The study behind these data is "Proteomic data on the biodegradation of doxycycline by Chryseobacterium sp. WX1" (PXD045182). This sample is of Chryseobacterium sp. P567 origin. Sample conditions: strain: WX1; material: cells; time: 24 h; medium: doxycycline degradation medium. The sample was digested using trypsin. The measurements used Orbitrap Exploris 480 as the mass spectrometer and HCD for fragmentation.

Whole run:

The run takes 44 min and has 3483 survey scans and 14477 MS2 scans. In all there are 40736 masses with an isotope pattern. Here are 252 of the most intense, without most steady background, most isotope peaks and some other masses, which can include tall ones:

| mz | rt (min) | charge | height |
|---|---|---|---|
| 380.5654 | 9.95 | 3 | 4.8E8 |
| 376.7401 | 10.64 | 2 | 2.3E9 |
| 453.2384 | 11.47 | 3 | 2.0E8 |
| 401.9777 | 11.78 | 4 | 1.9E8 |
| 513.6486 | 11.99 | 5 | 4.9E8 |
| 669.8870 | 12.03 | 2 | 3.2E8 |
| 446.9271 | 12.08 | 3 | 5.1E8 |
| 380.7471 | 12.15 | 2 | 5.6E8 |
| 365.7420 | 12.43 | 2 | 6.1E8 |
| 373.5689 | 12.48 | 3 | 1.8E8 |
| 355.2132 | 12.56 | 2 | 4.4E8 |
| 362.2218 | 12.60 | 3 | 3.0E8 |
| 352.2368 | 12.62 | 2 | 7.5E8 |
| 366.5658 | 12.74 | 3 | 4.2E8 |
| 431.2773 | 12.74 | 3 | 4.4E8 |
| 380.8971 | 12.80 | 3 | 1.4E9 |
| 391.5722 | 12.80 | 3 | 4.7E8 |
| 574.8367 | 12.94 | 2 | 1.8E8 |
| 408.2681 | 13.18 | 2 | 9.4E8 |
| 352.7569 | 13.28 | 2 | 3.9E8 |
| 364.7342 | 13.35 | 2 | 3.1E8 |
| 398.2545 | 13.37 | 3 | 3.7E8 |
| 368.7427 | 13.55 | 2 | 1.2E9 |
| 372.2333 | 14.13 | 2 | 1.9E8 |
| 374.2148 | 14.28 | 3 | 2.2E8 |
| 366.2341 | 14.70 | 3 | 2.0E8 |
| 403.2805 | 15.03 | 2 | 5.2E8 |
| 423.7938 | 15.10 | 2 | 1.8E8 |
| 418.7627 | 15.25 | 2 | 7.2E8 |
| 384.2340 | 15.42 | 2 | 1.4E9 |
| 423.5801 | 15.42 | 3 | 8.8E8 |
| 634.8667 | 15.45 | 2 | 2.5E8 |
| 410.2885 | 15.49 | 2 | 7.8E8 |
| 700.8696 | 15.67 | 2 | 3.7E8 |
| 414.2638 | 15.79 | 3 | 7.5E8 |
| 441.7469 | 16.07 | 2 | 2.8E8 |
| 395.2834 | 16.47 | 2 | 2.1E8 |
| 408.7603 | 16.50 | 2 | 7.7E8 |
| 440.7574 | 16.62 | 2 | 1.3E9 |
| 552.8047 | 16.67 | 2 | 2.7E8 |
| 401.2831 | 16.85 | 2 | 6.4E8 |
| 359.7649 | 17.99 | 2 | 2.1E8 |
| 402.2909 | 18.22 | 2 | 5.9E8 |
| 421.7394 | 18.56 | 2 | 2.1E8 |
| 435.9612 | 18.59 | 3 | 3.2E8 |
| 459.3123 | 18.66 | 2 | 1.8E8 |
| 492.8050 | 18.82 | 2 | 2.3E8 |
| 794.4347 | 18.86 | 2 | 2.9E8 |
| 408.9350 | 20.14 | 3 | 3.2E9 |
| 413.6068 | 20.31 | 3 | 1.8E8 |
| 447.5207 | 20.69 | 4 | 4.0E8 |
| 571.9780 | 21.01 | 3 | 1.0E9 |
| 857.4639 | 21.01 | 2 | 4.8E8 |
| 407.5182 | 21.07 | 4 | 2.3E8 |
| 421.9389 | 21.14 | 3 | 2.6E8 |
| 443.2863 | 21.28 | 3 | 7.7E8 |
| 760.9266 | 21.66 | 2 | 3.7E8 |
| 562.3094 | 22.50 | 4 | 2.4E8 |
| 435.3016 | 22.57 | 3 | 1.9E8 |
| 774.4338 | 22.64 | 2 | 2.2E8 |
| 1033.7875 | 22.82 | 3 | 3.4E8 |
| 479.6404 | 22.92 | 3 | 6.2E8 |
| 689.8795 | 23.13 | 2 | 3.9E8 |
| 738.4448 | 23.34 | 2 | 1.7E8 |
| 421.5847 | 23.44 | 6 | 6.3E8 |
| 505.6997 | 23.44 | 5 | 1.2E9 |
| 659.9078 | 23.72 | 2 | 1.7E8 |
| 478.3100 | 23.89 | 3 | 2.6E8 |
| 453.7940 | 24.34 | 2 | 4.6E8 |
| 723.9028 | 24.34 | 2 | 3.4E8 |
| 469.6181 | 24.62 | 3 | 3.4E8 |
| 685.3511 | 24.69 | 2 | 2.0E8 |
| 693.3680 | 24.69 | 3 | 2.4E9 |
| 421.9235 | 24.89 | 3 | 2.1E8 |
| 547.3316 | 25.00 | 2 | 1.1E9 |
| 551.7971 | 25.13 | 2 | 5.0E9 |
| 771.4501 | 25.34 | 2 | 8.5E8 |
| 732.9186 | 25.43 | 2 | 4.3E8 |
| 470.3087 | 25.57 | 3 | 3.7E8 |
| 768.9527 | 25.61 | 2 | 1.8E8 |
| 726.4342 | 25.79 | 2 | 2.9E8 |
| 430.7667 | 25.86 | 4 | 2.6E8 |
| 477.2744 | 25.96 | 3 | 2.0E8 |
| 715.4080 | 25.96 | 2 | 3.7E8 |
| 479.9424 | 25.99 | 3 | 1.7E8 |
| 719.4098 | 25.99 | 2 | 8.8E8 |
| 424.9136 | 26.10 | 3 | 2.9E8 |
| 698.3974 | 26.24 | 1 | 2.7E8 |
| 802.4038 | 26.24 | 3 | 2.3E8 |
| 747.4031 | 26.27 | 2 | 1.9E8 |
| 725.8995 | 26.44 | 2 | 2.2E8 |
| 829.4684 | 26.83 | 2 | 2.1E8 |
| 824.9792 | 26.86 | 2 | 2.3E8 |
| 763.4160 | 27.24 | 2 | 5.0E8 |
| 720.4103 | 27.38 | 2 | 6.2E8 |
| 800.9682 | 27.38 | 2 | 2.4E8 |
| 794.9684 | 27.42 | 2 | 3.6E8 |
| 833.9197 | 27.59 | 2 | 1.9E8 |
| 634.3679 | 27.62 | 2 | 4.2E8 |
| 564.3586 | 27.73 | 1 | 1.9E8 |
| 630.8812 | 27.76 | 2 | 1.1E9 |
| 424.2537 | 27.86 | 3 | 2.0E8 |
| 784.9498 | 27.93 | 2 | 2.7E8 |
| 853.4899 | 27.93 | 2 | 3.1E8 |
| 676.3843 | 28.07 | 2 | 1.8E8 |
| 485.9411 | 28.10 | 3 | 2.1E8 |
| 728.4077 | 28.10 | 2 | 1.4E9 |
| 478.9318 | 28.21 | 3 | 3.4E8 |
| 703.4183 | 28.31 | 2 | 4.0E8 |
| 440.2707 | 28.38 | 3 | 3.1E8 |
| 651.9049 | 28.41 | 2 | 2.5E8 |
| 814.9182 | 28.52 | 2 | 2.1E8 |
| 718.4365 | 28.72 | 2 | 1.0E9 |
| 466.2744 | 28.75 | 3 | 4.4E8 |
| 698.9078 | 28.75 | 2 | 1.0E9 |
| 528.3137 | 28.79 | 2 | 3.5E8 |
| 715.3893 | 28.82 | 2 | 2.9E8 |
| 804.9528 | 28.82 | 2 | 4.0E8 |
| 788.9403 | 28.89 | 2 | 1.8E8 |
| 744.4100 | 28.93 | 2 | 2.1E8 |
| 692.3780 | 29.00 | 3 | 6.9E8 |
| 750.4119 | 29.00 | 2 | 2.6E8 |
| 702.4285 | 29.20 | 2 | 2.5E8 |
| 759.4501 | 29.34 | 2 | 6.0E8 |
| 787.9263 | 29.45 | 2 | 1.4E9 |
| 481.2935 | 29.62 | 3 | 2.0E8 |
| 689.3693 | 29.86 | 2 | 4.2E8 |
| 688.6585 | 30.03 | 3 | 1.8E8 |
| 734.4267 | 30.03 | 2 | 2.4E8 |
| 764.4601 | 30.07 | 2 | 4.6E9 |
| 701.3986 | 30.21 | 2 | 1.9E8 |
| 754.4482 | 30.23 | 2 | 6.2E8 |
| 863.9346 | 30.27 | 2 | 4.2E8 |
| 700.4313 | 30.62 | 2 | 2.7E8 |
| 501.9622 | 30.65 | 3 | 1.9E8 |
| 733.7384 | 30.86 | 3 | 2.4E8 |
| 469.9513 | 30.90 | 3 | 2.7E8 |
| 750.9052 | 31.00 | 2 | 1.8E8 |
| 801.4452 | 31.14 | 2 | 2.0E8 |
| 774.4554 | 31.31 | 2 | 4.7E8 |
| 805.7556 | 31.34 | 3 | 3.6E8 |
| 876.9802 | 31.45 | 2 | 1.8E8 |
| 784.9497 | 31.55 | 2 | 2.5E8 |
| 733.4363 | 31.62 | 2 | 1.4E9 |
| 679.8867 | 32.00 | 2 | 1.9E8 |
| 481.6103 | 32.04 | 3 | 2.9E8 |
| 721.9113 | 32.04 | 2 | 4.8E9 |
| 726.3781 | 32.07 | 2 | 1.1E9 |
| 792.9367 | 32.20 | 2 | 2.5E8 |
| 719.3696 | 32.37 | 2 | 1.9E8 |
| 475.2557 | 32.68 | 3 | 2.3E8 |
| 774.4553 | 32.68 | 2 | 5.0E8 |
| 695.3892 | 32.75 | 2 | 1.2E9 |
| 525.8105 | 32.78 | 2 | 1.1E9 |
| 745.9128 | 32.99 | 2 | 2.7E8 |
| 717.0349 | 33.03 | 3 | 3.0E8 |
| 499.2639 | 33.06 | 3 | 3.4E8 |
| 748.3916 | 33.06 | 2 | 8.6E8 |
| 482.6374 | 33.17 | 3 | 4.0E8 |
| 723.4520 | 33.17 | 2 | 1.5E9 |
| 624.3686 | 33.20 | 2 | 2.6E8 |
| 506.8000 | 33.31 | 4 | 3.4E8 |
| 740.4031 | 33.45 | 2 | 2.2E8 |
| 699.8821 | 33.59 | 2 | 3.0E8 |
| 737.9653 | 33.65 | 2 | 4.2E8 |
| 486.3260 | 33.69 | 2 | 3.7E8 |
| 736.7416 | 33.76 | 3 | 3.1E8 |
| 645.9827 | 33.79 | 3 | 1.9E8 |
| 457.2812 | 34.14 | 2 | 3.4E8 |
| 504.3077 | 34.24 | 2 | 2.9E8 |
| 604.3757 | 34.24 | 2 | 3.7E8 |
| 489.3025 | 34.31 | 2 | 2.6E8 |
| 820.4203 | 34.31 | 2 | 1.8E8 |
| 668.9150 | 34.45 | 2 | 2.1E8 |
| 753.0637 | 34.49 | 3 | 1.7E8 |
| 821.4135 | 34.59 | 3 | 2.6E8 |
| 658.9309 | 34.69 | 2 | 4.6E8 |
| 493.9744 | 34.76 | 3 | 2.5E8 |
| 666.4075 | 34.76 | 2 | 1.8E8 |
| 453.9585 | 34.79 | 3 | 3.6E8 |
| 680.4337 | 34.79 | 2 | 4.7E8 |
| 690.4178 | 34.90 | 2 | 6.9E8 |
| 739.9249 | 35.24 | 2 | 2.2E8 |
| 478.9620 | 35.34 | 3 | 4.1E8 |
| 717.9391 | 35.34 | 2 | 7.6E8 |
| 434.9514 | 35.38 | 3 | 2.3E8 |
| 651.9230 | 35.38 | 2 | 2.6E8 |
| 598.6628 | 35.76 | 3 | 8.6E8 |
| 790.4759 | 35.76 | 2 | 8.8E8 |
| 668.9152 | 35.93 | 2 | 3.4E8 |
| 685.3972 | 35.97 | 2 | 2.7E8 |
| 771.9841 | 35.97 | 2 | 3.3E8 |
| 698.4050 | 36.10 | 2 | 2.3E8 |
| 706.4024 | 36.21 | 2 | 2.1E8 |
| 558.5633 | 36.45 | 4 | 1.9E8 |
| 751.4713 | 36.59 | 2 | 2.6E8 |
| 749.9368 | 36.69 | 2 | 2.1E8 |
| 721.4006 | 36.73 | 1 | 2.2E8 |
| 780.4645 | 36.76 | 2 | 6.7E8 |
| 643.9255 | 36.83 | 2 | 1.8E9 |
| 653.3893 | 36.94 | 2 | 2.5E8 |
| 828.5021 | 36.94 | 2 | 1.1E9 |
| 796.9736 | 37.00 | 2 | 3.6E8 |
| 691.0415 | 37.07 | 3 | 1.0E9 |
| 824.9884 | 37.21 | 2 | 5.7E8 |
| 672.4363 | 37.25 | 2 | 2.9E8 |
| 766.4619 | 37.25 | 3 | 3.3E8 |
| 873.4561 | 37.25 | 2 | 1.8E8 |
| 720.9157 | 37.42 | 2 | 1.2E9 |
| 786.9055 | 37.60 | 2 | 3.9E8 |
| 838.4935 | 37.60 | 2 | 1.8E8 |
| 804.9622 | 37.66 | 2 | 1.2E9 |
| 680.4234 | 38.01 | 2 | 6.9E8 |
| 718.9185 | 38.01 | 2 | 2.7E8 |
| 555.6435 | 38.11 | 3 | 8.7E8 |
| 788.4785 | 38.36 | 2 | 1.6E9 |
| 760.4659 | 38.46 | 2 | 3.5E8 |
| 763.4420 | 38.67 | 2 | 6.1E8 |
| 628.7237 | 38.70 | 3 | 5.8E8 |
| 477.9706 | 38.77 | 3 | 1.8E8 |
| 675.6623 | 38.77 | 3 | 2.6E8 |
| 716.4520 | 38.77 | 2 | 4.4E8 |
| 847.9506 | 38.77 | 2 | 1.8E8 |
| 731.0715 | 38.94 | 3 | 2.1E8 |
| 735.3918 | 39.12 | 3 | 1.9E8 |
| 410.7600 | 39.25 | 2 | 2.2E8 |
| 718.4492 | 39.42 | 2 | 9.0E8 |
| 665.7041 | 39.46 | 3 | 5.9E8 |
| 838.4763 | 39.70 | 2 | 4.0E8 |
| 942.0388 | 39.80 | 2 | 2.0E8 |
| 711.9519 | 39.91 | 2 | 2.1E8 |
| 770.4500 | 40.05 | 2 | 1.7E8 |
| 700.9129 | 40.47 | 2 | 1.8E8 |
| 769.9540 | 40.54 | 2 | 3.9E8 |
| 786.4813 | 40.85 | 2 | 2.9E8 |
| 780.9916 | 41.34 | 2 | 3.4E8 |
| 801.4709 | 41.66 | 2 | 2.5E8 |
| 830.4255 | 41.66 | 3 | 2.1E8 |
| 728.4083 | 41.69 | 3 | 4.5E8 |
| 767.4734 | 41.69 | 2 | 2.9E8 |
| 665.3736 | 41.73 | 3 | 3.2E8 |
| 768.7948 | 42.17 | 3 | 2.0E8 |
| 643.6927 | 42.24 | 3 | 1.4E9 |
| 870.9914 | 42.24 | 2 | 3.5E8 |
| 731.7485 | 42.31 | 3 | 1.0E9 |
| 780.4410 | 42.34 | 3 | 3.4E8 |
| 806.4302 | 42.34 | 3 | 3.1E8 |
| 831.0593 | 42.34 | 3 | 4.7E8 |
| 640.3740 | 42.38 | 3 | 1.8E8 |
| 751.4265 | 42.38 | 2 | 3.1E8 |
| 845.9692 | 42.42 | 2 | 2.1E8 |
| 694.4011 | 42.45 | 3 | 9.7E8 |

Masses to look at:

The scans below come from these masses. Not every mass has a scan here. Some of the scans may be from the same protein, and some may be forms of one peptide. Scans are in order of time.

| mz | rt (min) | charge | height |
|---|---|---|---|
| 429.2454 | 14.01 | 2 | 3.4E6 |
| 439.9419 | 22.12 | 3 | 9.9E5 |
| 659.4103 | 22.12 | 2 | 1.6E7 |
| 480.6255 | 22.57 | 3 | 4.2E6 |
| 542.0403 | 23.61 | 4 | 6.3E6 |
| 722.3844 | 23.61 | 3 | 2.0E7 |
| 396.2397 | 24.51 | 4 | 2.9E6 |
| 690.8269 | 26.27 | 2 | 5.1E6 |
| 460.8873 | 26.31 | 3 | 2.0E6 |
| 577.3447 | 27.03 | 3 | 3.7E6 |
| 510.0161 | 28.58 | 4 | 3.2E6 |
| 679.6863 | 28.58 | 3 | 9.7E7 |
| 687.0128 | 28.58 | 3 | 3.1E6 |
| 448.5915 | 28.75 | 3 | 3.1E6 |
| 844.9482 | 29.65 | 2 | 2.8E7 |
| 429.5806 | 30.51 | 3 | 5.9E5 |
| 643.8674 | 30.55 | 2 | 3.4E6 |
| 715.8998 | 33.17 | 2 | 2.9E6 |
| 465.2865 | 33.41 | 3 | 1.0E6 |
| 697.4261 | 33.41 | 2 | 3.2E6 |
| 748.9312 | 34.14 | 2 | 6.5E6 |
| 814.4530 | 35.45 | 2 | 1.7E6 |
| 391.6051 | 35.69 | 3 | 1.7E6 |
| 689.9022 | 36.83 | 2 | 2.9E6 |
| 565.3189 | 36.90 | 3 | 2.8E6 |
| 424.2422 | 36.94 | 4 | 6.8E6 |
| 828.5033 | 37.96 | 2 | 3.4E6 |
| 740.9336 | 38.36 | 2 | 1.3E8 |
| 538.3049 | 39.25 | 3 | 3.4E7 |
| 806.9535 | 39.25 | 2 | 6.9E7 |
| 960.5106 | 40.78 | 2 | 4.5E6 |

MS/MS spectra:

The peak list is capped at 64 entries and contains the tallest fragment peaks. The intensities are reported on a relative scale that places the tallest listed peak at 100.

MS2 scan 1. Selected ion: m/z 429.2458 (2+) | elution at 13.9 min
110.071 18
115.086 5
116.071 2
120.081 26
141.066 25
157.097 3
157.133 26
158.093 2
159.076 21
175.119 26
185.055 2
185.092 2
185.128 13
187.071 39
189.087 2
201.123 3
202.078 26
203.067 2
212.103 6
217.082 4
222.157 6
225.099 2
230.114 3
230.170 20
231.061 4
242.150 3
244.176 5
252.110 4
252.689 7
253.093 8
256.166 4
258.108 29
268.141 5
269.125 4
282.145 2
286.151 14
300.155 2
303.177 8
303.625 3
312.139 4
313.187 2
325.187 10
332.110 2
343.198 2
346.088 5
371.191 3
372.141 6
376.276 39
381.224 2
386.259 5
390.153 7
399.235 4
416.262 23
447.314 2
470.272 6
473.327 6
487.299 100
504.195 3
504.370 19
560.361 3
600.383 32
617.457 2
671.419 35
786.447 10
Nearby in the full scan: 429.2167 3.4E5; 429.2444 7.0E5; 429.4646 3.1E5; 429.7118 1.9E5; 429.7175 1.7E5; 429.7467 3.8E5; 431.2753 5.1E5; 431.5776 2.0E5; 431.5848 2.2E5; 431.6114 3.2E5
Fragment matches:
int(AI-CO): 157.133
y1-NH3: 158.093
a2: 159.076
y1: 175.119
int(AI): 185.128
b2: 187.071
a3: 230.114
int(LQ): 242.150
int(AIA): 256.166
b3: 258.108
y2-NH3: 286.151
int(DAI): 300.155
y2: 303.177
int(ALQ): 313.187
a4: 343.198
b4: 371.191
y3-NH3: 399.235
y3: 416.262
y4-NH3: 470.272
y4: 487.299
y5: 600.383
y6: 671.419
y7: 786.447
Shortlist:
- ADAIALQR, probability 99%
Source protein: Chaperone protein DnaK (dnaK, A0A0N0ZVN3, Chryseobacterium indologenes)

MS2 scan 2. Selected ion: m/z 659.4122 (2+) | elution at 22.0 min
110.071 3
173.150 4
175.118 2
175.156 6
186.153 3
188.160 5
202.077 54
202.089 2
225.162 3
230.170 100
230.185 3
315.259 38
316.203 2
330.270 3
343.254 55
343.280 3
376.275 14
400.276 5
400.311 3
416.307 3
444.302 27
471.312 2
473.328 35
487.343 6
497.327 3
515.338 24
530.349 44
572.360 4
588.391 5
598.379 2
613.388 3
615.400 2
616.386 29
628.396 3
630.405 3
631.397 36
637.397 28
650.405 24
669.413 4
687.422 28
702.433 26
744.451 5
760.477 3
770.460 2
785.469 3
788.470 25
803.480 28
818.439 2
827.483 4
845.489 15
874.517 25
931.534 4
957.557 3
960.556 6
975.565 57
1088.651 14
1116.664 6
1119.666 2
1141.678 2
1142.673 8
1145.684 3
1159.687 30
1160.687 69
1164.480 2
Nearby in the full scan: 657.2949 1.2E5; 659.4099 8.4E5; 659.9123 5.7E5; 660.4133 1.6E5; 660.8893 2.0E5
Fragment matches:
cleaved tag: 230.170
a1: 315.259
y4++: 316.203
b1: 343.254
y1: 376.275
a2: 416.307
b2: 444.302
y2: 473.328
a3: 487.343
b3-H2O: 497.327
b3: 515.338
y3: 530.349
a4: 588.391
b4-H2O: 598.379
y4-H2O: 613.388
b4: 616.386
y4: 631.397
precursor-H2O++: 650.405
b5-H2O: 669.413
b5: 687.422
y5: 702.433
a6: 760.477
b6-H2O: 770.460
y6-H2O: 785.469
b6: 788.470
y6: 803.480
b7-H2O: 827.483
b7: 845.489
y7: 874.517
y8-H2O: 957.557
y8: 975.565
Shortlist:
- (tmt)-ITATATGPK(tmt), probability 99%
Source protein: Chaperone protein DnaK (dnaK, A0A0N0ZVN3, Chryseobacterium indologenes)

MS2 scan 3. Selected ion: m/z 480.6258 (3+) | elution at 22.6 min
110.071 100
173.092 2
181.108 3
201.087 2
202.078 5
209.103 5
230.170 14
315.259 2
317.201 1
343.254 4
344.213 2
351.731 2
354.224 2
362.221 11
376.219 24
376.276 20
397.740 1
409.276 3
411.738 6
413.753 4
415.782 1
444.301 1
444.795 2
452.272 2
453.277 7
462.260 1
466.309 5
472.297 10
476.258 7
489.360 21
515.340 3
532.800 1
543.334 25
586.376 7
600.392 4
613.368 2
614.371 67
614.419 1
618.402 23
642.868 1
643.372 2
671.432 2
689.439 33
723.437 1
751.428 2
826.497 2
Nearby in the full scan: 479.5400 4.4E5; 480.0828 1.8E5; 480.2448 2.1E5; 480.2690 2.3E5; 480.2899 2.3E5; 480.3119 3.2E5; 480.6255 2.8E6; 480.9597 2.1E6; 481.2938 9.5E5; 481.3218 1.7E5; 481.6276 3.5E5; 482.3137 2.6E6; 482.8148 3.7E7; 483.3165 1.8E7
Fragment matches:
imm. H: 110.071
int(EA-CO): 173.092
int(AH-CO): 181.108
int(EA): 201.087
int(AH): 209.103
cleaved tag: 230.170
a1: 315.259
b1: 343.254
b5++: 376.219
y1: 376.276
b6++: 411.738
y5++: 413.753
a2: 444.301
b2: 472.297
b7++: 476.258
y2: 489.360
a3: 515.340
b8++: 532.800
b3: 543.334
a4: 586.376
y3-H2O: 600.392
b4: 614.371
y3: 618.402
y4-H2O: 671.432
y4: 689.439
a5: 723.437
b5: 751.428
y5: 826.497
Shortlist:
- (tmt)-IEAAHAELK(tmt), probability 99%
Source protein: Chaperone protein DnaK (dnaK, A0A0N0ZVN3, Chryseobacterium indologenes)

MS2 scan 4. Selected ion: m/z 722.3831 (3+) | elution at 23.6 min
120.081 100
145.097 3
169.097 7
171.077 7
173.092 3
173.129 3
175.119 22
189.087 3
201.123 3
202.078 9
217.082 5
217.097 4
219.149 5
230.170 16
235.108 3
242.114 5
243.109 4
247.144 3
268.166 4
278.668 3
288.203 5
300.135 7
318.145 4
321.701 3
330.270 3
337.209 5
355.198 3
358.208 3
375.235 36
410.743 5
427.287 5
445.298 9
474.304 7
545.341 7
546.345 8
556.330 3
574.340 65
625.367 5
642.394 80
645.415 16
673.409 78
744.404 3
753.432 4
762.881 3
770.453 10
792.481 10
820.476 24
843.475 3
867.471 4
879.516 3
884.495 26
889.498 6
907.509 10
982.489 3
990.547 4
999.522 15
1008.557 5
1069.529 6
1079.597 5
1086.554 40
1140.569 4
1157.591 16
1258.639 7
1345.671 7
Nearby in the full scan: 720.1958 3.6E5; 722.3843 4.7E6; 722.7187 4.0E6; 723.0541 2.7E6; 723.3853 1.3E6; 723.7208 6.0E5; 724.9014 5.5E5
Fragment matches:
imm. F: 120.081
int(TA-CO): 145.097
int(PA): 169.097
int(ST-H2O): 171.077
int(TA): 173.092
int(SI-CO): 173.129
y1: 175.119
int(ST): 189.087
int(SI): 201.123
int(SE): 217.082
int(FS-H2O): 217.097
int(VF-CO): 219.149
cleaved tag: 230.170
int(FS): 235.108
int(NQ): 243.109
int(VF): 247.144
int(PAV): 268.166
b3-H2O++: 278.668
y2: 288.203
y6++: 321.701
a1: 330.270
b4++: 337.209
int(PAVS): 355.198
y3-NH3: 358.208
y3: 375.235
b5++: 410.743
b2-H2O: 427.287
b2: 445.298
y4: 474.304
y5: 545.341
a3: 546.345
b3-H2O: 556.330
b3: 574.340
y6-NH3: 625.367
y6: 642.394
a4: 645.415
b4: 673.409
y7-NH3: 753.432
y7: 770.453
a5: 792.481
b5: 820.476
y8-NH3: 867.471
a6: 879.516
y8: 884.495
b6-H2O: 889.498
b6: 907.509
y9-NH3: 982.489
b7-H2O: 990.547
y9: 999.522
b7: 1008.557
y10-NH3: 1069.529
b8: 1079.597
y10: 1086.554
y11-NH3: 1140.569
y11: 1157.591
y12: 1258.639
y13: 1345.671
Shortlist:
- K(tmt)SEVFSTASDNQPAVSIR, probability 95%
Source protein: Chaperone protein DnaK (dnaK, A0A0N0ZVN3, Chryseobacterium indologenes)

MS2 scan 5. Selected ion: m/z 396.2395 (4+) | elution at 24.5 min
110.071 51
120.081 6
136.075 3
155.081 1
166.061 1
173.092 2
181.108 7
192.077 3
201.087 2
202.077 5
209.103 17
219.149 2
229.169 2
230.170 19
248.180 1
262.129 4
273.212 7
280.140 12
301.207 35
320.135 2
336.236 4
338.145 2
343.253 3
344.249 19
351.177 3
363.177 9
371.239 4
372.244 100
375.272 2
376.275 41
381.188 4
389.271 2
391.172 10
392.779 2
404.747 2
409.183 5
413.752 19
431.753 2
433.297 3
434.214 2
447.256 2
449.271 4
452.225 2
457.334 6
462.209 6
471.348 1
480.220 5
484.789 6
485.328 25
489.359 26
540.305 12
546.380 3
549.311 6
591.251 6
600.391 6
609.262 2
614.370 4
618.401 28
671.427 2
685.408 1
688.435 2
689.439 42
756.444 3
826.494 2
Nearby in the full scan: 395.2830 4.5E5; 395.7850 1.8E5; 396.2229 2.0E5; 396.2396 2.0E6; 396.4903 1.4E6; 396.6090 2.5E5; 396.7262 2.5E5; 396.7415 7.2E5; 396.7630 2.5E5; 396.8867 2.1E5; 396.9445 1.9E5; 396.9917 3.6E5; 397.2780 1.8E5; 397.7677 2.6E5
Against scan 3, this peptide measures about 142.07 Da heavier. Shared peaks include that scan's y1, y2, y3, y4, y5 and y5++. Moved by the same mass, divided by the ion's charge: scan 3's b1 to 485.328 (b3 here), b2 to 614.370 (b4 here), b3 to 685.408 (b5 here), b4 to 756.444 (b6 here), b5++ to 447.256 (b7++ here).
Fragment matches:
imm. H: 110.071
int(EA-CO): 173.092
int(AH-CO): 181.108
int(EA): 201.087
int(AH): 209.103
cleaved tag: 230.170
a1: 273.212
int(AAH): 280.140
b1: 301.207
int(HAE-H2O): 320.135
int(HAE): 338.145
a2: 344.249
int(AAHA): 351.177
b2: 372.244
y1: 376.275
y5-H2O++: 404.747
int(EAAH): 409.183
y5++: 413.752
b7++: 447.256
y6++: 449.271
a3: 457.334
y2-H2O: 471.348
y7++: 484.789
b3: 485.328
y2: 489.359
y8-H2O++: 540.305
y8++: 549.311
y3-H2O: 600.391
b4: 614.370
y3: 618.401
y4-H2O: 671.427
b5: 685.408
y4: 689.439
b6: 756.444
y5: 826.494
Shortlist:
- (tmt)-AAIEAAHAELK(tmt), probability 99%
Source protein: Chaperone protein DnaK (dnaK, A0A0N0ZVN3, Chryseobacterium indologenes)

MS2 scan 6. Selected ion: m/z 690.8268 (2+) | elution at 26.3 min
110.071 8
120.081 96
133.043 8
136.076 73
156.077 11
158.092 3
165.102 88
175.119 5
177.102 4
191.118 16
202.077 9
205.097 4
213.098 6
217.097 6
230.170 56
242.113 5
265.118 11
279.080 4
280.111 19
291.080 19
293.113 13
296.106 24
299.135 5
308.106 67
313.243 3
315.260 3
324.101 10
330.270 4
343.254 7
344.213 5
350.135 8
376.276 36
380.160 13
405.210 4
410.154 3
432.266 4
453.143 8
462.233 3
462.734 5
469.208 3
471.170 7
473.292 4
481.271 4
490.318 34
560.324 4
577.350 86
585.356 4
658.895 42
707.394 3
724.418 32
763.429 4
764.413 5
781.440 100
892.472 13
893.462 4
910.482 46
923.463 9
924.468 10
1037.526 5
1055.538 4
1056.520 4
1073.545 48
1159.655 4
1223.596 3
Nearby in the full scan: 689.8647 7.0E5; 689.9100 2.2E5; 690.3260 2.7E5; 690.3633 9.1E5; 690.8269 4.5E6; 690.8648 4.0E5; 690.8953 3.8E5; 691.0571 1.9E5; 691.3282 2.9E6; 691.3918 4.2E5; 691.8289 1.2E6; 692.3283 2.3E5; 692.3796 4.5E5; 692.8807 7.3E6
Fragment matches:
imm. F: 120.081
imm. C(cam): 133.043
imm. Y: 136.076
int(GF-CO): 177.102
int(GF): 205.097
cleaved tag: 230.170
int(YE-CO): 265.118
a2: 280.111
int(YE): 293.113
int(C(cam)Y-CO): 296.106
b2: 308.106
int(C(cam)Y): 324.101
int(YEG): 350.135
y1: 376.276
int(C(cam)YE): 453.143
b3: 471.170
y2-NH3: 473.292
y2: 490.318
y3-NH3: 560.324
y3: 577.350
y4-NH3: 707.394
y4: 724.418
y5-H2O: 763.429
y5-NH3: 764.413
y5: 781.440
y6-H2O: 892.472
y6-NH3: 893.462
y6: 910.482
y7-H2O: 1055.538
y7-NH3: 1056.520
y7: 1073.545
Shortlist:
- FC(cam)YEGFSNK(tmt), probability 99%
Source protein: DNA-binding response regulator (EG352_20430, A0AAD0YZ03, Chryseobacterium indologenes)

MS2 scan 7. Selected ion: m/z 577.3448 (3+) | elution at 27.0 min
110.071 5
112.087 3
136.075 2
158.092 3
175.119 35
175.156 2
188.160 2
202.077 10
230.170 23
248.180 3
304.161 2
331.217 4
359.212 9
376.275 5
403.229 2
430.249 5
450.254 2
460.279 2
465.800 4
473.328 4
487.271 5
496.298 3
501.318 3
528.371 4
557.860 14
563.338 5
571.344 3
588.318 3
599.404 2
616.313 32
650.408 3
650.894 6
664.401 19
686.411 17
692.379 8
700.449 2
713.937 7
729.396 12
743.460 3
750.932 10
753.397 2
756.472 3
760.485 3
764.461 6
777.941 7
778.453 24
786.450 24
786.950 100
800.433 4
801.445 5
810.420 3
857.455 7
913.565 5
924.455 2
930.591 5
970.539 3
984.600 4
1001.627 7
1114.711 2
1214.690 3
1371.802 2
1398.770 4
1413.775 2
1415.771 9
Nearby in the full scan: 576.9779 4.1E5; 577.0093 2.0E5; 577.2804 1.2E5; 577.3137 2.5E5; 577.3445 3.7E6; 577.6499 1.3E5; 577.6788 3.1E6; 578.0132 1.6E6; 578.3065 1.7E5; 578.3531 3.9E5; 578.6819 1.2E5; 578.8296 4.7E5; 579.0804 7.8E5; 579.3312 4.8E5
Fragment matches:
imm. R-NH3: 112.087
y1-NH3: 158.092
y1: 175.119
cleaved tag: 230.170
y2: 304.161
a1: 331.217
b1: 359.212
y3: 403.229
b2: 430.249
y6++: 465.800
b3: 487.271
y7++: 501.318
int(GLK(tmt)): 528.371
y8++: 557.860
precursor-H2O+++: 571.344
a4: 588.318
int(AGLK(tmt)): 599.404
b4: 616.313
y10++: 650.894
b9++: 664.401
y11++: 686.411
b10++: 713.937
b5: 729.396
y4-NH3: 743.460
y4: 760.485
b11++: 778.453
b6: 800.433
b7: 857.455
y6-NH3: 913.565
y6: 930.591
b8: 970.539
y7-NH3: 984.600
y7: 1001.627
y8: 1114.711
y11: 1371.802
Shortlist:
- (tmt)-EAGEIAGLK(tmt)VER, probability 99%
Source protein: Chaperone protein DnaK (dnaK, A0A0N0ZVN3, Chryseobacterium indologenes)

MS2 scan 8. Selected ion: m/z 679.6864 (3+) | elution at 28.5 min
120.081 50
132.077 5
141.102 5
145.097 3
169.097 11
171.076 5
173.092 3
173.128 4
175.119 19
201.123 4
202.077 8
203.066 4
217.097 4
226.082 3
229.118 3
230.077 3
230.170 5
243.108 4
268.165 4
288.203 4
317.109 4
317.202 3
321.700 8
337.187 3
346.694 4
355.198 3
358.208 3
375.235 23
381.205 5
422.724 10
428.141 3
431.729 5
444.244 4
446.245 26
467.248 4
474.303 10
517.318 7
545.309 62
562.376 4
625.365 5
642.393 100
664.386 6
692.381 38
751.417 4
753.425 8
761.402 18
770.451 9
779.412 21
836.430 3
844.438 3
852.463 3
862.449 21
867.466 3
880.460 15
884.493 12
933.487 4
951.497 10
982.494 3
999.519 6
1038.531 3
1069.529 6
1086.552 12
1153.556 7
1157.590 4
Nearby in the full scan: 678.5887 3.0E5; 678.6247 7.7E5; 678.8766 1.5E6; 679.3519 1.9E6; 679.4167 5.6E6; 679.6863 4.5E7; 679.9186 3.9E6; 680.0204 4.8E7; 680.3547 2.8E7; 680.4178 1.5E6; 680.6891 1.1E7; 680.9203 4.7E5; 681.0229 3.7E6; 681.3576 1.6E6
Compared with scan 4, the neutral mass is about 128.09 Da lighter. Recurring here: that scan's y4, y6, y6++, y7, y8, y9, y10 and y11. Shifted by that mass: that scan's b2 to 317.202 (b1 here), b3 to 446.245 (b2 here), b4 to 545.309 (b3 here), b5 to 692.381 (b4 here), b6 to 779.412 (b5 here).
Fragment matches:
imm. F: 120.081
int(PA-CO): 141.102
int(TA-CO): 145.097
int(PA): 169.097
int(TA): 173.092
int(SI-CO): 173.128
y1: 175.119
int(SI): 201.123
int(SD): 203.066
int(EV): 229.118
int(DN): 230.077
cleaved tag: 230.170
int(NQ): 243.108
int(PAV): 268.165
y2: 288.203
int(SDN): 317.109
b1: 317.202
y6++: 321.700
int(PAVS): 355.198
y3-NH3: 358.208
y3: 375.235
b2: 446.245
y4: 474.303
a3: 517.318
b3: 545.309
y6-NH3: 625.365
y6: 642.393
a4: 664.386
b4: 692.381
a5: 751.417
y7-NH3: 753.425
b5-H2O: 761.402
y7: 770.451
b5: 779.412
a6: 852.463
b6-H2O: 862.449
y8-NH3: 867.466
b6: 880.460
y8: 884.493
b7-H2O: 933.487
b7: 951.497
y9-NH3: 982.494
y9: 999.519
b8: 1038.531
y10-NH3: 1069.529
y10: 1086.552
b9: 1153.556
y11: 1157.590
Shortlist:
- (tmt)-SEVFSTASDNQPAVSIR, probability 99%
Source protein: Chaperone protein DnaK (dnaK, A0A0N0ZVN3, Chryseobacterium indologenes)

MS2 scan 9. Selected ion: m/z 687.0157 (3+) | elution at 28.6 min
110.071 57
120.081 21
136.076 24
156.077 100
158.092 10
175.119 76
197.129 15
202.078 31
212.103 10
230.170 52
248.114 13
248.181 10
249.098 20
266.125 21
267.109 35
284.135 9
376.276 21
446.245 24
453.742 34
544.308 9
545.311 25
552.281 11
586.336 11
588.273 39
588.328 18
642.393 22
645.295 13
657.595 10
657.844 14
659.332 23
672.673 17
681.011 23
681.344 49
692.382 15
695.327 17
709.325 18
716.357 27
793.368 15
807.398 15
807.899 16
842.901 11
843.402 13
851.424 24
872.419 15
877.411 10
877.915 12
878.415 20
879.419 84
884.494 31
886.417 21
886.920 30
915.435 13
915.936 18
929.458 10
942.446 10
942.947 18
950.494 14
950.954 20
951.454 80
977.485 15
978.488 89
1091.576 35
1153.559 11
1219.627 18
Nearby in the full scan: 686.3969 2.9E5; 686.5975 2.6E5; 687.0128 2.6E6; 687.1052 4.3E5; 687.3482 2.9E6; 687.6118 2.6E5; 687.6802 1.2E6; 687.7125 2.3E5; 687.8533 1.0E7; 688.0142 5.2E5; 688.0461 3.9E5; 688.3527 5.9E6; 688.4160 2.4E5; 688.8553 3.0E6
Fragment matches:
imm. F: 120.081
y1-NH3: 158.092
y1: 175.119
cleaved tag: 230.170
b2: 446.245
b3: 545.311
y6: 642.393
precursor-H2O+++: 681.011
precursor-NH3+++: 681.344
b4: 692.382
y15++: 807.398
y15++ isotope: 807.899
y8: 884.494
Shortlist:
- (tmt)-SEVFSTASDNQPAVSIR plus a sodium ion in place of a proton (+21.982 Da), site not determined, probability 40%
- something else, probability 60%
Source protein: Chaperone protein DnaK (dnaK, A0A0N0ZVN3, Chryseobacterium indologenes), if the peptide is right

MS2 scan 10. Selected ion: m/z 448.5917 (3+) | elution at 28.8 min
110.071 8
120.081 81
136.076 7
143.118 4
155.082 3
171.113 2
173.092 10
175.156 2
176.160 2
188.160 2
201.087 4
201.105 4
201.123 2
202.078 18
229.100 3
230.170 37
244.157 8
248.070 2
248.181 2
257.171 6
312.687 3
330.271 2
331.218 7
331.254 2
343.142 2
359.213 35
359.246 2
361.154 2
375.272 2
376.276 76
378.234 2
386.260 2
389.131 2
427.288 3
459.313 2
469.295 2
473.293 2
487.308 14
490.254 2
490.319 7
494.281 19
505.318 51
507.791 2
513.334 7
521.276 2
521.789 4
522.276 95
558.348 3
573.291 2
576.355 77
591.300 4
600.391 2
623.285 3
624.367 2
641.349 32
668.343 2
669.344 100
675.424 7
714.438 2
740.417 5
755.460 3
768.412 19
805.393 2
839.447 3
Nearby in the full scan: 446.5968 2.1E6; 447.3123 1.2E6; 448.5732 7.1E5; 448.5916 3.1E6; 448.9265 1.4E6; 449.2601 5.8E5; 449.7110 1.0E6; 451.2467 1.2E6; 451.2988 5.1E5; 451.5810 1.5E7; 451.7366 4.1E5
Fragment matches:
imm. F: 120.081
imm. Y: 136.076
int(VA-CO): 143.118
int(VA): 171.113
int(AE-CO): 173.092
int(AE): 201.087
cleaved tag: 230.170
y2-H2O++: 244.157
a1: 331.218
b1: 359.213
y1-NH3: 359.246
y1: 376.276
y2-H2O: 487.308
a2: 494.281
y2: 505.318
b2: 522.276
y3-H2O: 558.348
y3: 576.355
a3: 641.349
b3: 669.344
y4: 675.424
a4: 740.417
b4: 768.412
b5: 839.447
Shortlist:
- (tmt)-EYFVAEK(tmt), probability 99%
Source protein: HTH-type transcriptional regulator (EU348_10050, A0A411DMC5, Chryseobacterium indologenes)

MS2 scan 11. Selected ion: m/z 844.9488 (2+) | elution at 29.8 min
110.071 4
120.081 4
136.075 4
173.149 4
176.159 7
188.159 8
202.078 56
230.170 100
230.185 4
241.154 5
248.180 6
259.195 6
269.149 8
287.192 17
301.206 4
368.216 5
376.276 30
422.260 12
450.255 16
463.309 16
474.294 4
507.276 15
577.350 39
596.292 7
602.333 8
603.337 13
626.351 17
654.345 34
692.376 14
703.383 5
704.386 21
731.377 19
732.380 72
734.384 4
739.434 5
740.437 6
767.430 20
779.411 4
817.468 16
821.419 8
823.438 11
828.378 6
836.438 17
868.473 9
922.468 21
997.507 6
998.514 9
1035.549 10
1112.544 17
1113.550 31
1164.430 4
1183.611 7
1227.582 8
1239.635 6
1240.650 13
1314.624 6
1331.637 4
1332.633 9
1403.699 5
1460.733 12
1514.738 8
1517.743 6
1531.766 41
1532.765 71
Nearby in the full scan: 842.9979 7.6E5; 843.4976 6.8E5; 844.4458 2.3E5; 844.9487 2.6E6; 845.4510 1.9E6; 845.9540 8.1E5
Fragment matches:
imm. F: 120.081
imm. Y: 136.075
cleaved tag: 230.170
a1: 259.195
b1: 287.192
y1: 376.276
a2: 422.260
b2: 450.255
y2: 463.309
b3: 507.276
y3: 577.350
a4: 626.351
b4: 654.345
y4: 692.376
a5: 739.434
b5: 767.430
y5: 821.419
precursor-NH3++: 836.438
b6: 868.473
y6: 922.468
y7: 1035.549
b8: 1112.544
y9: 1239.635
Shortlist:
- (tmt)-GYGFITEDNSK(tmt), probability 99%
Source protein: Cold shock domain-containing protein (EU348_16455, A0A411DQM3, Chryseobacterium indologenes)

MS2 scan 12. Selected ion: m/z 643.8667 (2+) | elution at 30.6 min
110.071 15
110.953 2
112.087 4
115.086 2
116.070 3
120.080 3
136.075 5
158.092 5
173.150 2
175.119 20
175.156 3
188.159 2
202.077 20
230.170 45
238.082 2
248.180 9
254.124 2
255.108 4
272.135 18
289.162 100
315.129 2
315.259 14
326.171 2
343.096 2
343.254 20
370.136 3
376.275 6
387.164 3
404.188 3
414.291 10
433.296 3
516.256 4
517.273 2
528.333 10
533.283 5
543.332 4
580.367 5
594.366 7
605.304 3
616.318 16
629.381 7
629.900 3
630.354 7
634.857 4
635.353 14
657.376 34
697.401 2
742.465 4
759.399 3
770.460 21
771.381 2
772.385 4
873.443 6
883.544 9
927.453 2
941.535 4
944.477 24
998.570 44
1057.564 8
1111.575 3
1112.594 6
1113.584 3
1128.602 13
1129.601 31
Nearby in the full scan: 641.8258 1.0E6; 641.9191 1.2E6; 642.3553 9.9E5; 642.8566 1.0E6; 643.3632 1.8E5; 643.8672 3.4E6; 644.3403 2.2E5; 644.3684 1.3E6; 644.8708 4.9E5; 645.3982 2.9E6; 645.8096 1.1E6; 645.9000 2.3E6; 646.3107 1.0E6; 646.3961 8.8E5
Fragment matches:
imm. R-NH3: 112.087
y1-NH3: 158.092
y1: 175.119
cleaved tag: 230.170
y2-NH3: 272.135
y2: 289.162
int(ANE): 315.129
a1: 315.259
b1: 343.254
y3-NH3: 387.164
y3: 404.188
b2: 414.291
y4: 517.273
b3: 528.333
a4: 629.381
y5: 630.354
precursor-H2O++: 634.857
precursor-NH3++: 635.353
b4: 657.376
a5: 742.465
y6: 759.399
b5: 770.460
y7: 873.443
b6: 883.544
y8-NH3: 927.453
y8: 944.477
b7: 998.570
Shortlist:
- (tmt)-IANELLN(deam)NR, probability 99%
Source protein: MarR family transcriptional regulator (EU348_21960, A0A411DU50, Chryseobacterium indologenes)

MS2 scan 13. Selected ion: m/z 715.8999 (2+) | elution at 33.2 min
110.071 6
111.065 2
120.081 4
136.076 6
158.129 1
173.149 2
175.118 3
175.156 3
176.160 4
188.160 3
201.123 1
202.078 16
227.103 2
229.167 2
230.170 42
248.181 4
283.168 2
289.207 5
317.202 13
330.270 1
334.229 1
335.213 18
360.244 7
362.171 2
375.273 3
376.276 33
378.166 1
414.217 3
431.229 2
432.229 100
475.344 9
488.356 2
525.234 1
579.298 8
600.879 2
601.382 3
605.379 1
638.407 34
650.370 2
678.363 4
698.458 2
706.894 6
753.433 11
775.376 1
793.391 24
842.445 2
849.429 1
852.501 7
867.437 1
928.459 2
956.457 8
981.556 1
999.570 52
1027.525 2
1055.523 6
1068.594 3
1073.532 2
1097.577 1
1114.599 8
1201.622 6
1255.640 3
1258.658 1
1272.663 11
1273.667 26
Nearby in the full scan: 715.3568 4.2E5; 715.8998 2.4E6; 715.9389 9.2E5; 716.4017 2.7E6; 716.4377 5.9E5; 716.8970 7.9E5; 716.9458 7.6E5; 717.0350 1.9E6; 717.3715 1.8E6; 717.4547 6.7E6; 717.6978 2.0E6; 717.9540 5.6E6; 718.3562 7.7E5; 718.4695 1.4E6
Fragment matches:
imm. F: 120.081
imm. Y: 136.076
cleaved tag: 230.170
a1: 289.207
b1: 317.202
int(N(deam)FV): 362.171
y1: 376.276
int(VDY): 378.166
b2-H2O: 414.217
b2: 432.229
y2: 475.344
int(FVDY): 525.234
b3: 579.298
y3: 638.407
a4: 650.370
b4: 678.363
precursor-H2O++: 706.894
y4: 753.433
b5-H2O: 775.376
b5: 793.391
y5: 852.501
a6: 928.459
b6: 956.457
y6-H2O: 981.556
y6: 999.570
a7: 1027.525
b7: 1055.523
y7-NH3: 1097.577
y7: 1114.599
Shortlist:
- (tmt)-SN(deam)FVDYVK(tmt), probability 99%
Source protein: GTPase Obg (obgE, A0A1Z3VX98, Chryseobacterium indologenes)

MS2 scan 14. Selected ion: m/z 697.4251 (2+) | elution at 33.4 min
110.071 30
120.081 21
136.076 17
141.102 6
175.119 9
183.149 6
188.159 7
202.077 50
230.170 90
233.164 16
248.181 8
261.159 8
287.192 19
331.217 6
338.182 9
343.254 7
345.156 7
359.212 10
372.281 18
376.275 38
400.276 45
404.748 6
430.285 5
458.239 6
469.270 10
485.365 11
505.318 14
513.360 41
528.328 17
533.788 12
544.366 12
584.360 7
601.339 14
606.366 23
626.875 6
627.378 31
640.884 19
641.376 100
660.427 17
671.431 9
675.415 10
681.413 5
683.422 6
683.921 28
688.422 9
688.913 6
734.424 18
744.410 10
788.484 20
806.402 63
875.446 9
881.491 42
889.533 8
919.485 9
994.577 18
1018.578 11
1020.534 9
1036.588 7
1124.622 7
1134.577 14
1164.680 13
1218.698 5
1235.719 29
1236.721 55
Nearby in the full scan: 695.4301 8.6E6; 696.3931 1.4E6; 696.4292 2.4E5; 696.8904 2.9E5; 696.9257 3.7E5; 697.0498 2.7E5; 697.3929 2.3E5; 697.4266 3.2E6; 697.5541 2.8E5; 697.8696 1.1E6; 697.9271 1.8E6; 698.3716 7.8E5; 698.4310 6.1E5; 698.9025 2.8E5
Fragment matches:
imm. F: 120.081
cleaved tag: 230.170
b1: 287.192
a2: 372.281
y1: 376.275
b2: 400.276
a3: 485.365
y2: 505.318
b3: 513.360
y3: 606.366
b4: 660.427
precursor-H2O++: 688.422
precursor-NH3++: 688.913
y4: 734.424
b5: 788.484
y5: 881.491
b6: 889.533
y6: 994.577
b7: 1018.578
Shortlist:
- (tmt)-GLIFQTEK(tmt), probability 99%
Source protein: Chaperone protein DnaK (dnaK, A0A0N0ZVN3, Chryseobacterium indologenes)

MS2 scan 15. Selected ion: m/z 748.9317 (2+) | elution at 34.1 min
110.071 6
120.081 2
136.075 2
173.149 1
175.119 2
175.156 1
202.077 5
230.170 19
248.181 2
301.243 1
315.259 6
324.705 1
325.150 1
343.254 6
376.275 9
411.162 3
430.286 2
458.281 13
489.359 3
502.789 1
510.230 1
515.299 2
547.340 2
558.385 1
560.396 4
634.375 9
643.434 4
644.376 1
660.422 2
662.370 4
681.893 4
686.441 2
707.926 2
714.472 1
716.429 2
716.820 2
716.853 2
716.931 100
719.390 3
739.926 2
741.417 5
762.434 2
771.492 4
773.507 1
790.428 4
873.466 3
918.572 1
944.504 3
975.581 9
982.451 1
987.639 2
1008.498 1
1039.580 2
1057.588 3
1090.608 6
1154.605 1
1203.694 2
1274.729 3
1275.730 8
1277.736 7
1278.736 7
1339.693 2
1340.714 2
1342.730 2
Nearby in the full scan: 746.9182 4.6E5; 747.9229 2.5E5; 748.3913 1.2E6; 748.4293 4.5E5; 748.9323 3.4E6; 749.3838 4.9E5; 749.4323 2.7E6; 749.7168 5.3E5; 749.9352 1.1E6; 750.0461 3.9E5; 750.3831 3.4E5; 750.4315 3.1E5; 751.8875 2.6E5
Fragment matches:
imm. F: 120.081
cleaved tag: 230.170
a1: 315.259
b1: 343.254
y1: 376.275
a2: 430.286
b2: 458.281
y2: 489.359
b3: 515.299
y3: 560.396
a4: 634.375
y4-CH4SO: 643.434
b4: 662.370
y5-CH4SO: 714.472
precursor-CH4SO++: 716.931
b5: 719.390
precursor-H2O++: 739.926
a6: 762.434
y6-CH4SO: 771.492
b6: 790.428
b7-CH4SO: 873.466
b8-CH4SO: 944.504
y8-CH4SO: 975.581
b8: 1008.498
y8: 1039.580
b9-CH4SO: 1057.588
y9-CH4SO: 1090.608
y9: 1154.605
Shortlist:
- (tmt)-IDGFGAM(ox)ALK(tmt), probability 90%
- (tmt)-IDGFGSMALK(tmt), probability 10%
More than one sequence is compatible with the scan.
Source protein: Alkylphosphonate utilization protein (EG352_20080, A0AAD0YVL2, Chryseobacterium indologenes)

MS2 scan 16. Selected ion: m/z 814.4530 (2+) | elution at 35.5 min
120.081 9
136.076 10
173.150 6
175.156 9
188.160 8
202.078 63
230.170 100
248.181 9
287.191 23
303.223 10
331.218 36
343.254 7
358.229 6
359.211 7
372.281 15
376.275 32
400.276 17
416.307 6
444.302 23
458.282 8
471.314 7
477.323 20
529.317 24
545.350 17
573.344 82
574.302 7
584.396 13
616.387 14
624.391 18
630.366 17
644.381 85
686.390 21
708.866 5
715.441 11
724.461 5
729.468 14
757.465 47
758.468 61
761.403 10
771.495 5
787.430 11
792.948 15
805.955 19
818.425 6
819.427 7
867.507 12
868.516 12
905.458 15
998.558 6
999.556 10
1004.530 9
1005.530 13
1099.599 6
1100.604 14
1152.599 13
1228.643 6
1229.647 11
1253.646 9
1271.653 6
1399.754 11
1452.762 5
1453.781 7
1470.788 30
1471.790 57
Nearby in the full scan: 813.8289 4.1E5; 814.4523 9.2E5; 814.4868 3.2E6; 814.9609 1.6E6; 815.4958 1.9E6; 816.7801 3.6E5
Fragment matches:
imm. F: 120.081
cleaved tag: 230.170
b1: 287.191
a2: 372.281
y1: 376.275
b2: 400.276
y2: 477.323
b3: 529.317
y3: 624.391
b4: 630.366
b5: 761.403
b6: 818.425
y6: 867.507
y6 isotope: 868.516
b7: 905.458
y7: 998.558
b8: 1004.530
y8: 1099.599
y9: 1228.643
Shortlist:
- (tmt)-GIETMGSVFTK(tmt), probability 90%
Source protein: Chaperone protein DnaK (dnaK, A0A0N0ZVN3, Chryseobacterium indologenes)

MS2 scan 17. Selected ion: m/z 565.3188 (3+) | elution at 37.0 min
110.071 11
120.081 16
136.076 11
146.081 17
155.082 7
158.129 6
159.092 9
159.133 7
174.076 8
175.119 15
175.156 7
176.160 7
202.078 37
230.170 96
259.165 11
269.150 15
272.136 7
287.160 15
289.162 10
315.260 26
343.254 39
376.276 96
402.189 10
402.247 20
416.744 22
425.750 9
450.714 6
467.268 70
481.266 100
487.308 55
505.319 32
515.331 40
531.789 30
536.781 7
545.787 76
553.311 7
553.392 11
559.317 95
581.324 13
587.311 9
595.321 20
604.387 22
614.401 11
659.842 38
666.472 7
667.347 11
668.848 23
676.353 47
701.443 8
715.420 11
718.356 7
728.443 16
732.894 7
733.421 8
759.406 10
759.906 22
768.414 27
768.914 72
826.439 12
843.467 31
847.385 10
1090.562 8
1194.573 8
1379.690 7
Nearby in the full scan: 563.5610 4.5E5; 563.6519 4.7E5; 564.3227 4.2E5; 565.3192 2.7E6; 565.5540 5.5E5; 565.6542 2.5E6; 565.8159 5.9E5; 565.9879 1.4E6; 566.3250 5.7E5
Fragment matches:
cleaved tag: 230.170
a1: 315.260
b1: 343.254
y1: 376.276
y5++: 450.714
y2-H2O: 487.308
y2: 505.319
b3: 553.392
precursor-H2O+++: 559.317
y3: 604.387
b4: 666.472
y9-H2O++: 667.347
y9++: 676.353
y4-H2O: 715.420
b7: 1090.562
Shortlist:
- (tmt)-IPIIQEEVEK(tmt) and a calcium ion in place of two protons (+37.947 Da), position not fixed by the fragments, probability 90%
Source protein: Chaperone protein DnaK (dnaK, A0A0N0ZVN3, Chryseobacterium indologenes)

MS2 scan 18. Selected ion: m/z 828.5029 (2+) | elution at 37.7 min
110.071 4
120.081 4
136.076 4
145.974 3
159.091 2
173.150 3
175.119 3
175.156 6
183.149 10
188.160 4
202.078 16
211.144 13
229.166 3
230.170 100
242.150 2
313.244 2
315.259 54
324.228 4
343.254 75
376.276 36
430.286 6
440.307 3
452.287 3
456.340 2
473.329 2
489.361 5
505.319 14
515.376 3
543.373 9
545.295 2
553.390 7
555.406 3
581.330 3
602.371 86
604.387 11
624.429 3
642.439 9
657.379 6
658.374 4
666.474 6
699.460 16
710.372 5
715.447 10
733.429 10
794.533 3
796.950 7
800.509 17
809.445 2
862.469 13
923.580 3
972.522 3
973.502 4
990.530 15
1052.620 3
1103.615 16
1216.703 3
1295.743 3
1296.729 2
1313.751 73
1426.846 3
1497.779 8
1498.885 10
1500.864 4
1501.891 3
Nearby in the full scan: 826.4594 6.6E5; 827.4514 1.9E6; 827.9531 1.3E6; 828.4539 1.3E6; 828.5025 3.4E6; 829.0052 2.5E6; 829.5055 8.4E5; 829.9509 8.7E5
Compared with scan 17, this peptide measures about 37.94 Da lighter. Recurring here: that scan's b1, b3, b4, y1, y2 and y3. Shifted by that mass, divided by the ion's charge: that scan's b7 to 1052.620, y9++ to 657.379.
Fragment matches:
int(PI-CO): 183.149
int(PI): 211.144
cleaved tag: 230.170
int(IQ): 242.150
a1: 315.259
int(PII): 324.228
b1: 343.254
y1: 376.276
b2: 440.307
int(PIIQ): 452.287
y2: 505.319
b3: 553.390
int(PIIQE): 581.330
y3: 604.387
y9++: 657.379
b4: 666.474
int(PIIQEE): 710.372
y4: 733.429
b5: 794.533
y5: 862.469
b6: 923.580
y6-H2O: 972.522
y6-NH3: 973.502
y6: 990.530
b7: 1052.620
y7: 1103.615
y8: 1216.703
y9-H2O: 1295.743
y9-NH3: 1296.729
y9: 1313.751
Shortlist:
- (tmt)-IPIIQEEVEK(tmt), probability 99%
Source protein: Chaperone protein DnaK (dnaK, A0A0N0ZVN3, Chryseobacterium indologenes)

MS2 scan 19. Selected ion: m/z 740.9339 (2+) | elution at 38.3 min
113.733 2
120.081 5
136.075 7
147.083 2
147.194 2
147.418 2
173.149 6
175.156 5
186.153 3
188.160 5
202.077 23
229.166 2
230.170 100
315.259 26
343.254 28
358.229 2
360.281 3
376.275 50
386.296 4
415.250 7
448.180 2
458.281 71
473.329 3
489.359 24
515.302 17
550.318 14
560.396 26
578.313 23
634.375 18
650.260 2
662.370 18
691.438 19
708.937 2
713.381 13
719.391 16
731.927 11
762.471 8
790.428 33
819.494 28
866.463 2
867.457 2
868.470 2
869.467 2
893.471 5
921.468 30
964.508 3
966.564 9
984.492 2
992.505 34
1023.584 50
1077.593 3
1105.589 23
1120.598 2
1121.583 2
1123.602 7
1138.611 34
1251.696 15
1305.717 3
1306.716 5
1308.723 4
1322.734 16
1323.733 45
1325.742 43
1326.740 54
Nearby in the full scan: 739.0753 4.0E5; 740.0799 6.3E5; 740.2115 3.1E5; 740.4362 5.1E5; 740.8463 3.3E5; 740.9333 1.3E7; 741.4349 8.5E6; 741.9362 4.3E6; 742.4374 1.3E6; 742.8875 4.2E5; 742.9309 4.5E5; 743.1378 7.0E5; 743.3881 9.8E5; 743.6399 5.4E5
Against scan 15, the neutral mass is about 16.00 Da lighter. Shared peaks include scan 15's b2, b3, b4, b5, b6, y1, y2 and y3. Shifted by that mass: scan 15's b8 to 992.505, y8 to 1023.584, y9 to 1138.611.
Fragment matches:
imm. F: 120.081
cleaved tag: 230.170
a1: 315.259
b1: 343.254
y1: 376.275
b2: 458.281
y2: 489.359
b3: 515.302
y3: 560.396
a4: 634.375
b4: 662.370
y4: 691.438
b5: 719.391
precursor-H2O++: 731.927
y5: 762.471
b6: 790.428
y6: 819.494
a7: 893.471
b7: 921.468
a8: 964.508
y7: 966.564
b8: 992.505
y8: 1023.584
a9: 1077.593
b9: 1105.589
y9-H2O: 1120.598
y9-NH3: 1121.583
y9: 1138.611
Shortlist:
- (tmt)-IDGFGAMALK(tmt), probability 99%
Source protein: Alkylphosphonate utilization protein (EG352_20080, A0AAD0YVL2, Chryseobacterium indologenes)

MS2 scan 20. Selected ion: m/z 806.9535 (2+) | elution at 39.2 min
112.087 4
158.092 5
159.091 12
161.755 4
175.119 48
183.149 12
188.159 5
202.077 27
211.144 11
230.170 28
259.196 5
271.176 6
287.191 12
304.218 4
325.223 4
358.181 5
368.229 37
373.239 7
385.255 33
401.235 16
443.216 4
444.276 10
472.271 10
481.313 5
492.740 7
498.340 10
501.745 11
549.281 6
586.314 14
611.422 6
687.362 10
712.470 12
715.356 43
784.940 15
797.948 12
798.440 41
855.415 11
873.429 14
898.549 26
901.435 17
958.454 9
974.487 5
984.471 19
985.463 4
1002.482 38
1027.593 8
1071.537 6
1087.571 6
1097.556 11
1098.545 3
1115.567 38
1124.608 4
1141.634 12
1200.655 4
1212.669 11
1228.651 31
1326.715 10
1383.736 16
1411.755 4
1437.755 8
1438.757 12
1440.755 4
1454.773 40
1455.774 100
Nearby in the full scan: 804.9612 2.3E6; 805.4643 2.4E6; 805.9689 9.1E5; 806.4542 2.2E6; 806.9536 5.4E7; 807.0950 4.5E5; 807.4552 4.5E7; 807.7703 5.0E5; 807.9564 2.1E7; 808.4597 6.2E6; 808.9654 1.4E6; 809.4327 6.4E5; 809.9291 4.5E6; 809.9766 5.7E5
Fragment matches:
imm. R-NH3: 112.087
y1-NH3: 158.092
imm. W: 159.091
y1: 175.119
int(LP-CO): 183.149
int(LP): 211.144
cleaved tag: 230.170
a1: 259.196
y2-NH3: 271.176
b1: 287.191
y3-NH3: 368.229
a2: 373.239
y3: 385.255
b2: 401.235
a3: 444.276
b3: 472.271
y4-NH3: 481.313
y4: 498.340
b4: 586.314
y5: 611.422
a5: 687.362
y6: 712.470
b5: 715.356
precursor-H2O++: 797.948
precursor-NH3++: 798.440
y7: 898.549
b6: 901.435
a7: 974.487
b7-H2O: 984.471
b7-NH3: 985.463
b7: 1002.482
y8: 1027.593
a8: 1087.571
b8-H2O: 1097.556
b8-NH3: 1098.545
b8: 1115.567
y9-NH3: 1124.608
y9: 1141.634
a9: 1200.655
y10: 1212.669
b9: 1228.651
y11: 1326.715
Shortlist:
- (tmt)-GNANEWTLLPLR, probability 99%
Source protein: a variant or close relative of GTPase Obg (obgE, A0A1Z3VX98, Chryseobacterium indologenes)

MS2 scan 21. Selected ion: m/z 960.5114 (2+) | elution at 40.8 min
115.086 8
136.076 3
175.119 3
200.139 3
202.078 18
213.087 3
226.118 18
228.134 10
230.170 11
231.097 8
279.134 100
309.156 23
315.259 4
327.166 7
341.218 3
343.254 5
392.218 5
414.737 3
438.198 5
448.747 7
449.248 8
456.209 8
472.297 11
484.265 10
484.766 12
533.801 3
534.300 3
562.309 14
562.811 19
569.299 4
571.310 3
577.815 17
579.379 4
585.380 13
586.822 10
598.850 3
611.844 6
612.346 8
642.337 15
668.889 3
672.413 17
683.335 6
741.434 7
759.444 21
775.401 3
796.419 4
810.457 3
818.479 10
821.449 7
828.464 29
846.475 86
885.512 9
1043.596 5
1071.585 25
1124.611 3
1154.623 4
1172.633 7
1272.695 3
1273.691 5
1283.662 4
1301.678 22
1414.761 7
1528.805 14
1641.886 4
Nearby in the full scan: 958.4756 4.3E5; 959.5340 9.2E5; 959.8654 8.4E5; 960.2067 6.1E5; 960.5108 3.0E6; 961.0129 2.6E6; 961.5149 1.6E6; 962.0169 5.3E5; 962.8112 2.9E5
Fragment matches:
imm. Y: 136.076
int(IN-CO): 200.139
int(TE-H2O): 213.087
int(PQ): 226.118
int(IN): 228.134
cleaved tag: 230.170
int(TE): 231.097
y2: 279.134
int(PQT-H2O): 309.156
a1: 315.259
int(PQT): 327.166
int(INL): 341.218
b1: 343.254
y3: 392.218
int(PQTE): 456.209
b2: 472.297
b3: 585.380
b4: 672.413
int(PQTEIN): 683.335
b5-H2O: 741.434
b5: 759.444
a6: 818.479
b6-H2O: 828.464
b6: 846.475
a8: 1043.596
b8: 1071.585
b9-H2O: 1154.623
b9: 1172.633
a10: 1273.691
b10-H2O: 1283.662
b10: 1301.678
b11: 1414.761
b12: 1528.805
b13: 1641.886
Shortlist:
- (tmt)-IELSSSPQTEINLPY, probability 99%
Source protein: Chaperone protein DnaK (dnaK, A0A0N0ZVN3, Chryseobacterium indologenes)

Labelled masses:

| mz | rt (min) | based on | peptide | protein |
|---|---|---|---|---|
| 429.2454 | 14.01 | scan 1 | ADAIALQR | dnaK |
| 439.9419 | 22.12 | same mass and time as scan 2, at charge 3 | (tmt)-ITATATGPK(tmt) | dnaK |
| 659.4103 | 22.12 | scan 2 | (tmt)-ITATATGPK(tmt) | dnaK |
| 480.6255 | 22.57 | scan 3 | (tmt)-IEAAHAELK(tmt) | dnaK |
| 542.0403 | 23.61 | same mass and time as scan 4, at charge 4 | K(tmt)SEVFSTASDNQPAVSIR | dnaK |
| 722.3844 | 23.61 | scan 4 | K(tmt)SEVFSTASDNQPAVSIR | dnaK |
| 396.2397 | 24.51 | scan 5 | (tmt)-AAIEAAHAELK(tmt) | dnaK |
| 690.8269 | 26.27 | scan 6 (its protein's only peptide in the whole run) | FC(cam)YEGFSNK(tmt) | DNA-binding response regulator (A0AAD0YZ03) (rests on one peptide) |
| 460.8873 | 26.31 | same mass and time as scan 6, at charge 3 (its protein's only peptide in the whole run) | FC(cam)YEGFSNK(tmt) | DNA-binding response regulator (A0AAD0YZ03) (rests on one peptide) |
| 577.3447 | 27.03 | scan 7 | (tmt)-EAGEIAGLK(tmt)VER | dnaK |
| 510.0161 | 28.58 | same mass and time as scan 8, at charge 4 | (tmt)-SEVFSTASDNQPAVSIR | dnaK |
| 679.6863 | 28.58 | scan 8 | (tmt)-SEVFSTASDNQPAVSIR | dnaK |
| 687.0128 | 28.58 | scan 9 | (tmt)-SEVFSTASDNQPAVSIR + a sodium ion in place of a proton (+21.982 Da) (site open) (only a guess) | dnaK, if the peptide is right |
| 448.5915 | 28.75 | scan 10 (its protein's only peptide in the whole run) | (tmt)-EYFVAEK(tmt) | HTH-type transcriptional regulator (A0A411DMC5) (rests on one peptide) |
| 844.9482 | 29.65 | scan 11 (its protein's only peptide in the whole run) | (tmt)-GYGFITEDNSK(tmt) | Cold shock domain-containing protein (A0A411DQM3) (rests on one peptide) |
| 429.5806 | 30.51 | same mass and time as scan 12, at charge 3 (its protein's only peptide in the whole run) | (tmt)-IANELLN(deam)NR | MarR family transcriptional regulator (A0A411DU50) (rests on one peptide) |
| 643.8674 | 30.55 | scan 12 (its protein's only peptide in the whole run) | (tmt)-IANELLN(deam)NR | MarR family transcriptional regulator (A0A411DU50) (rests on one peptide) |
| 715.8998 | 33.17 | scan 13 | (tmt)-SN(deam)FVDYVK(tmt) | obgE |
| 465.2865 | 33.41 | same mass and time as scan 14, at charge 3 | (tmt)-GLIFQTEK(tmt) | dnaK |
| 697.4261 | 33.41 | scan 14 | (tmt)-GLIFQTEK(tmt) | dnaK |
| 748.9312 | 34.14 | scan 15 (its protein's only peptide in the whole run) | (tmt)-IDGFGAM(ox)ALK(tmt) | Alkylphosphonate utilization protein (A0AAD0YVL2) (rests on one peptide) |
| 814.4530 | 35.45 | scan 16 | (tmt)-GIETMGSVFTK(tmt) | dnaK |
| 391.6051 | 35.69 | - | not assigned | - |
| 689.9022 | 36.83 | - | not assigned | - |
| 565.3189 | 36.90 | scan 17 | (tmt)-IPIIQEEVEK(tmt), carrying a calcium ion in place of two protons (+37.947 Da) at an undetermined site | dnaK |
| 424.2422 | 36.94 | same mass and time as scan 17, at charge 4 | (tmt)-IPIIQEEVEK(tmt) + a calcium ion in place of two protons (+37.947 Da) (site open) | dnaK |
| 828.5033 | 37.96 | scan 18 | (tmt)-IPIIQEEVEK(tmt) | dnaK |
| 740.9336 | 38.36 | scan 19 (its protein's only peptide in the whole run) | (tmt)-IDGFGAMALK(tmt) | Alkylphosphonate utilization protein (A0AAD0YVL2) (rests on one peptide) |
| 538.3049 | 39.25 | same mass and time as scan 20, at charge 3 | (tmt)-GNANEWTLLPLR | a variant or close relative of obgE |
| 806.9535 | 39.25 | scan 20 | (tmt)-GNANEWTLLPLR | a variant or close relative of obgE |
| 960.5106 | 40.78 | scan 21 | (tmt)-IELSSSPQTEINLPY | dnaK |

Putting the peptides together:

- Scans 1, 2, 3, 4, 5, 7, 8, 14, 16, 17, 18 and 21: 11 peptides of Chaperone protein DnaK (dnaK, A0A0N0ZVN3, Chryseobacterium indologenes). These scans cover residues 154-165, 248-255, 265-288, 340-349, 394-404, 416-433, 535-542 and 557-567 of its 633 residues. Scan 9 may belong here too.
- Scans 13 and 20: 2 peptides of GTPase Obg (obgE, A0A1Z3VX98, Chryseobacterium indologenes) or of its close relatives.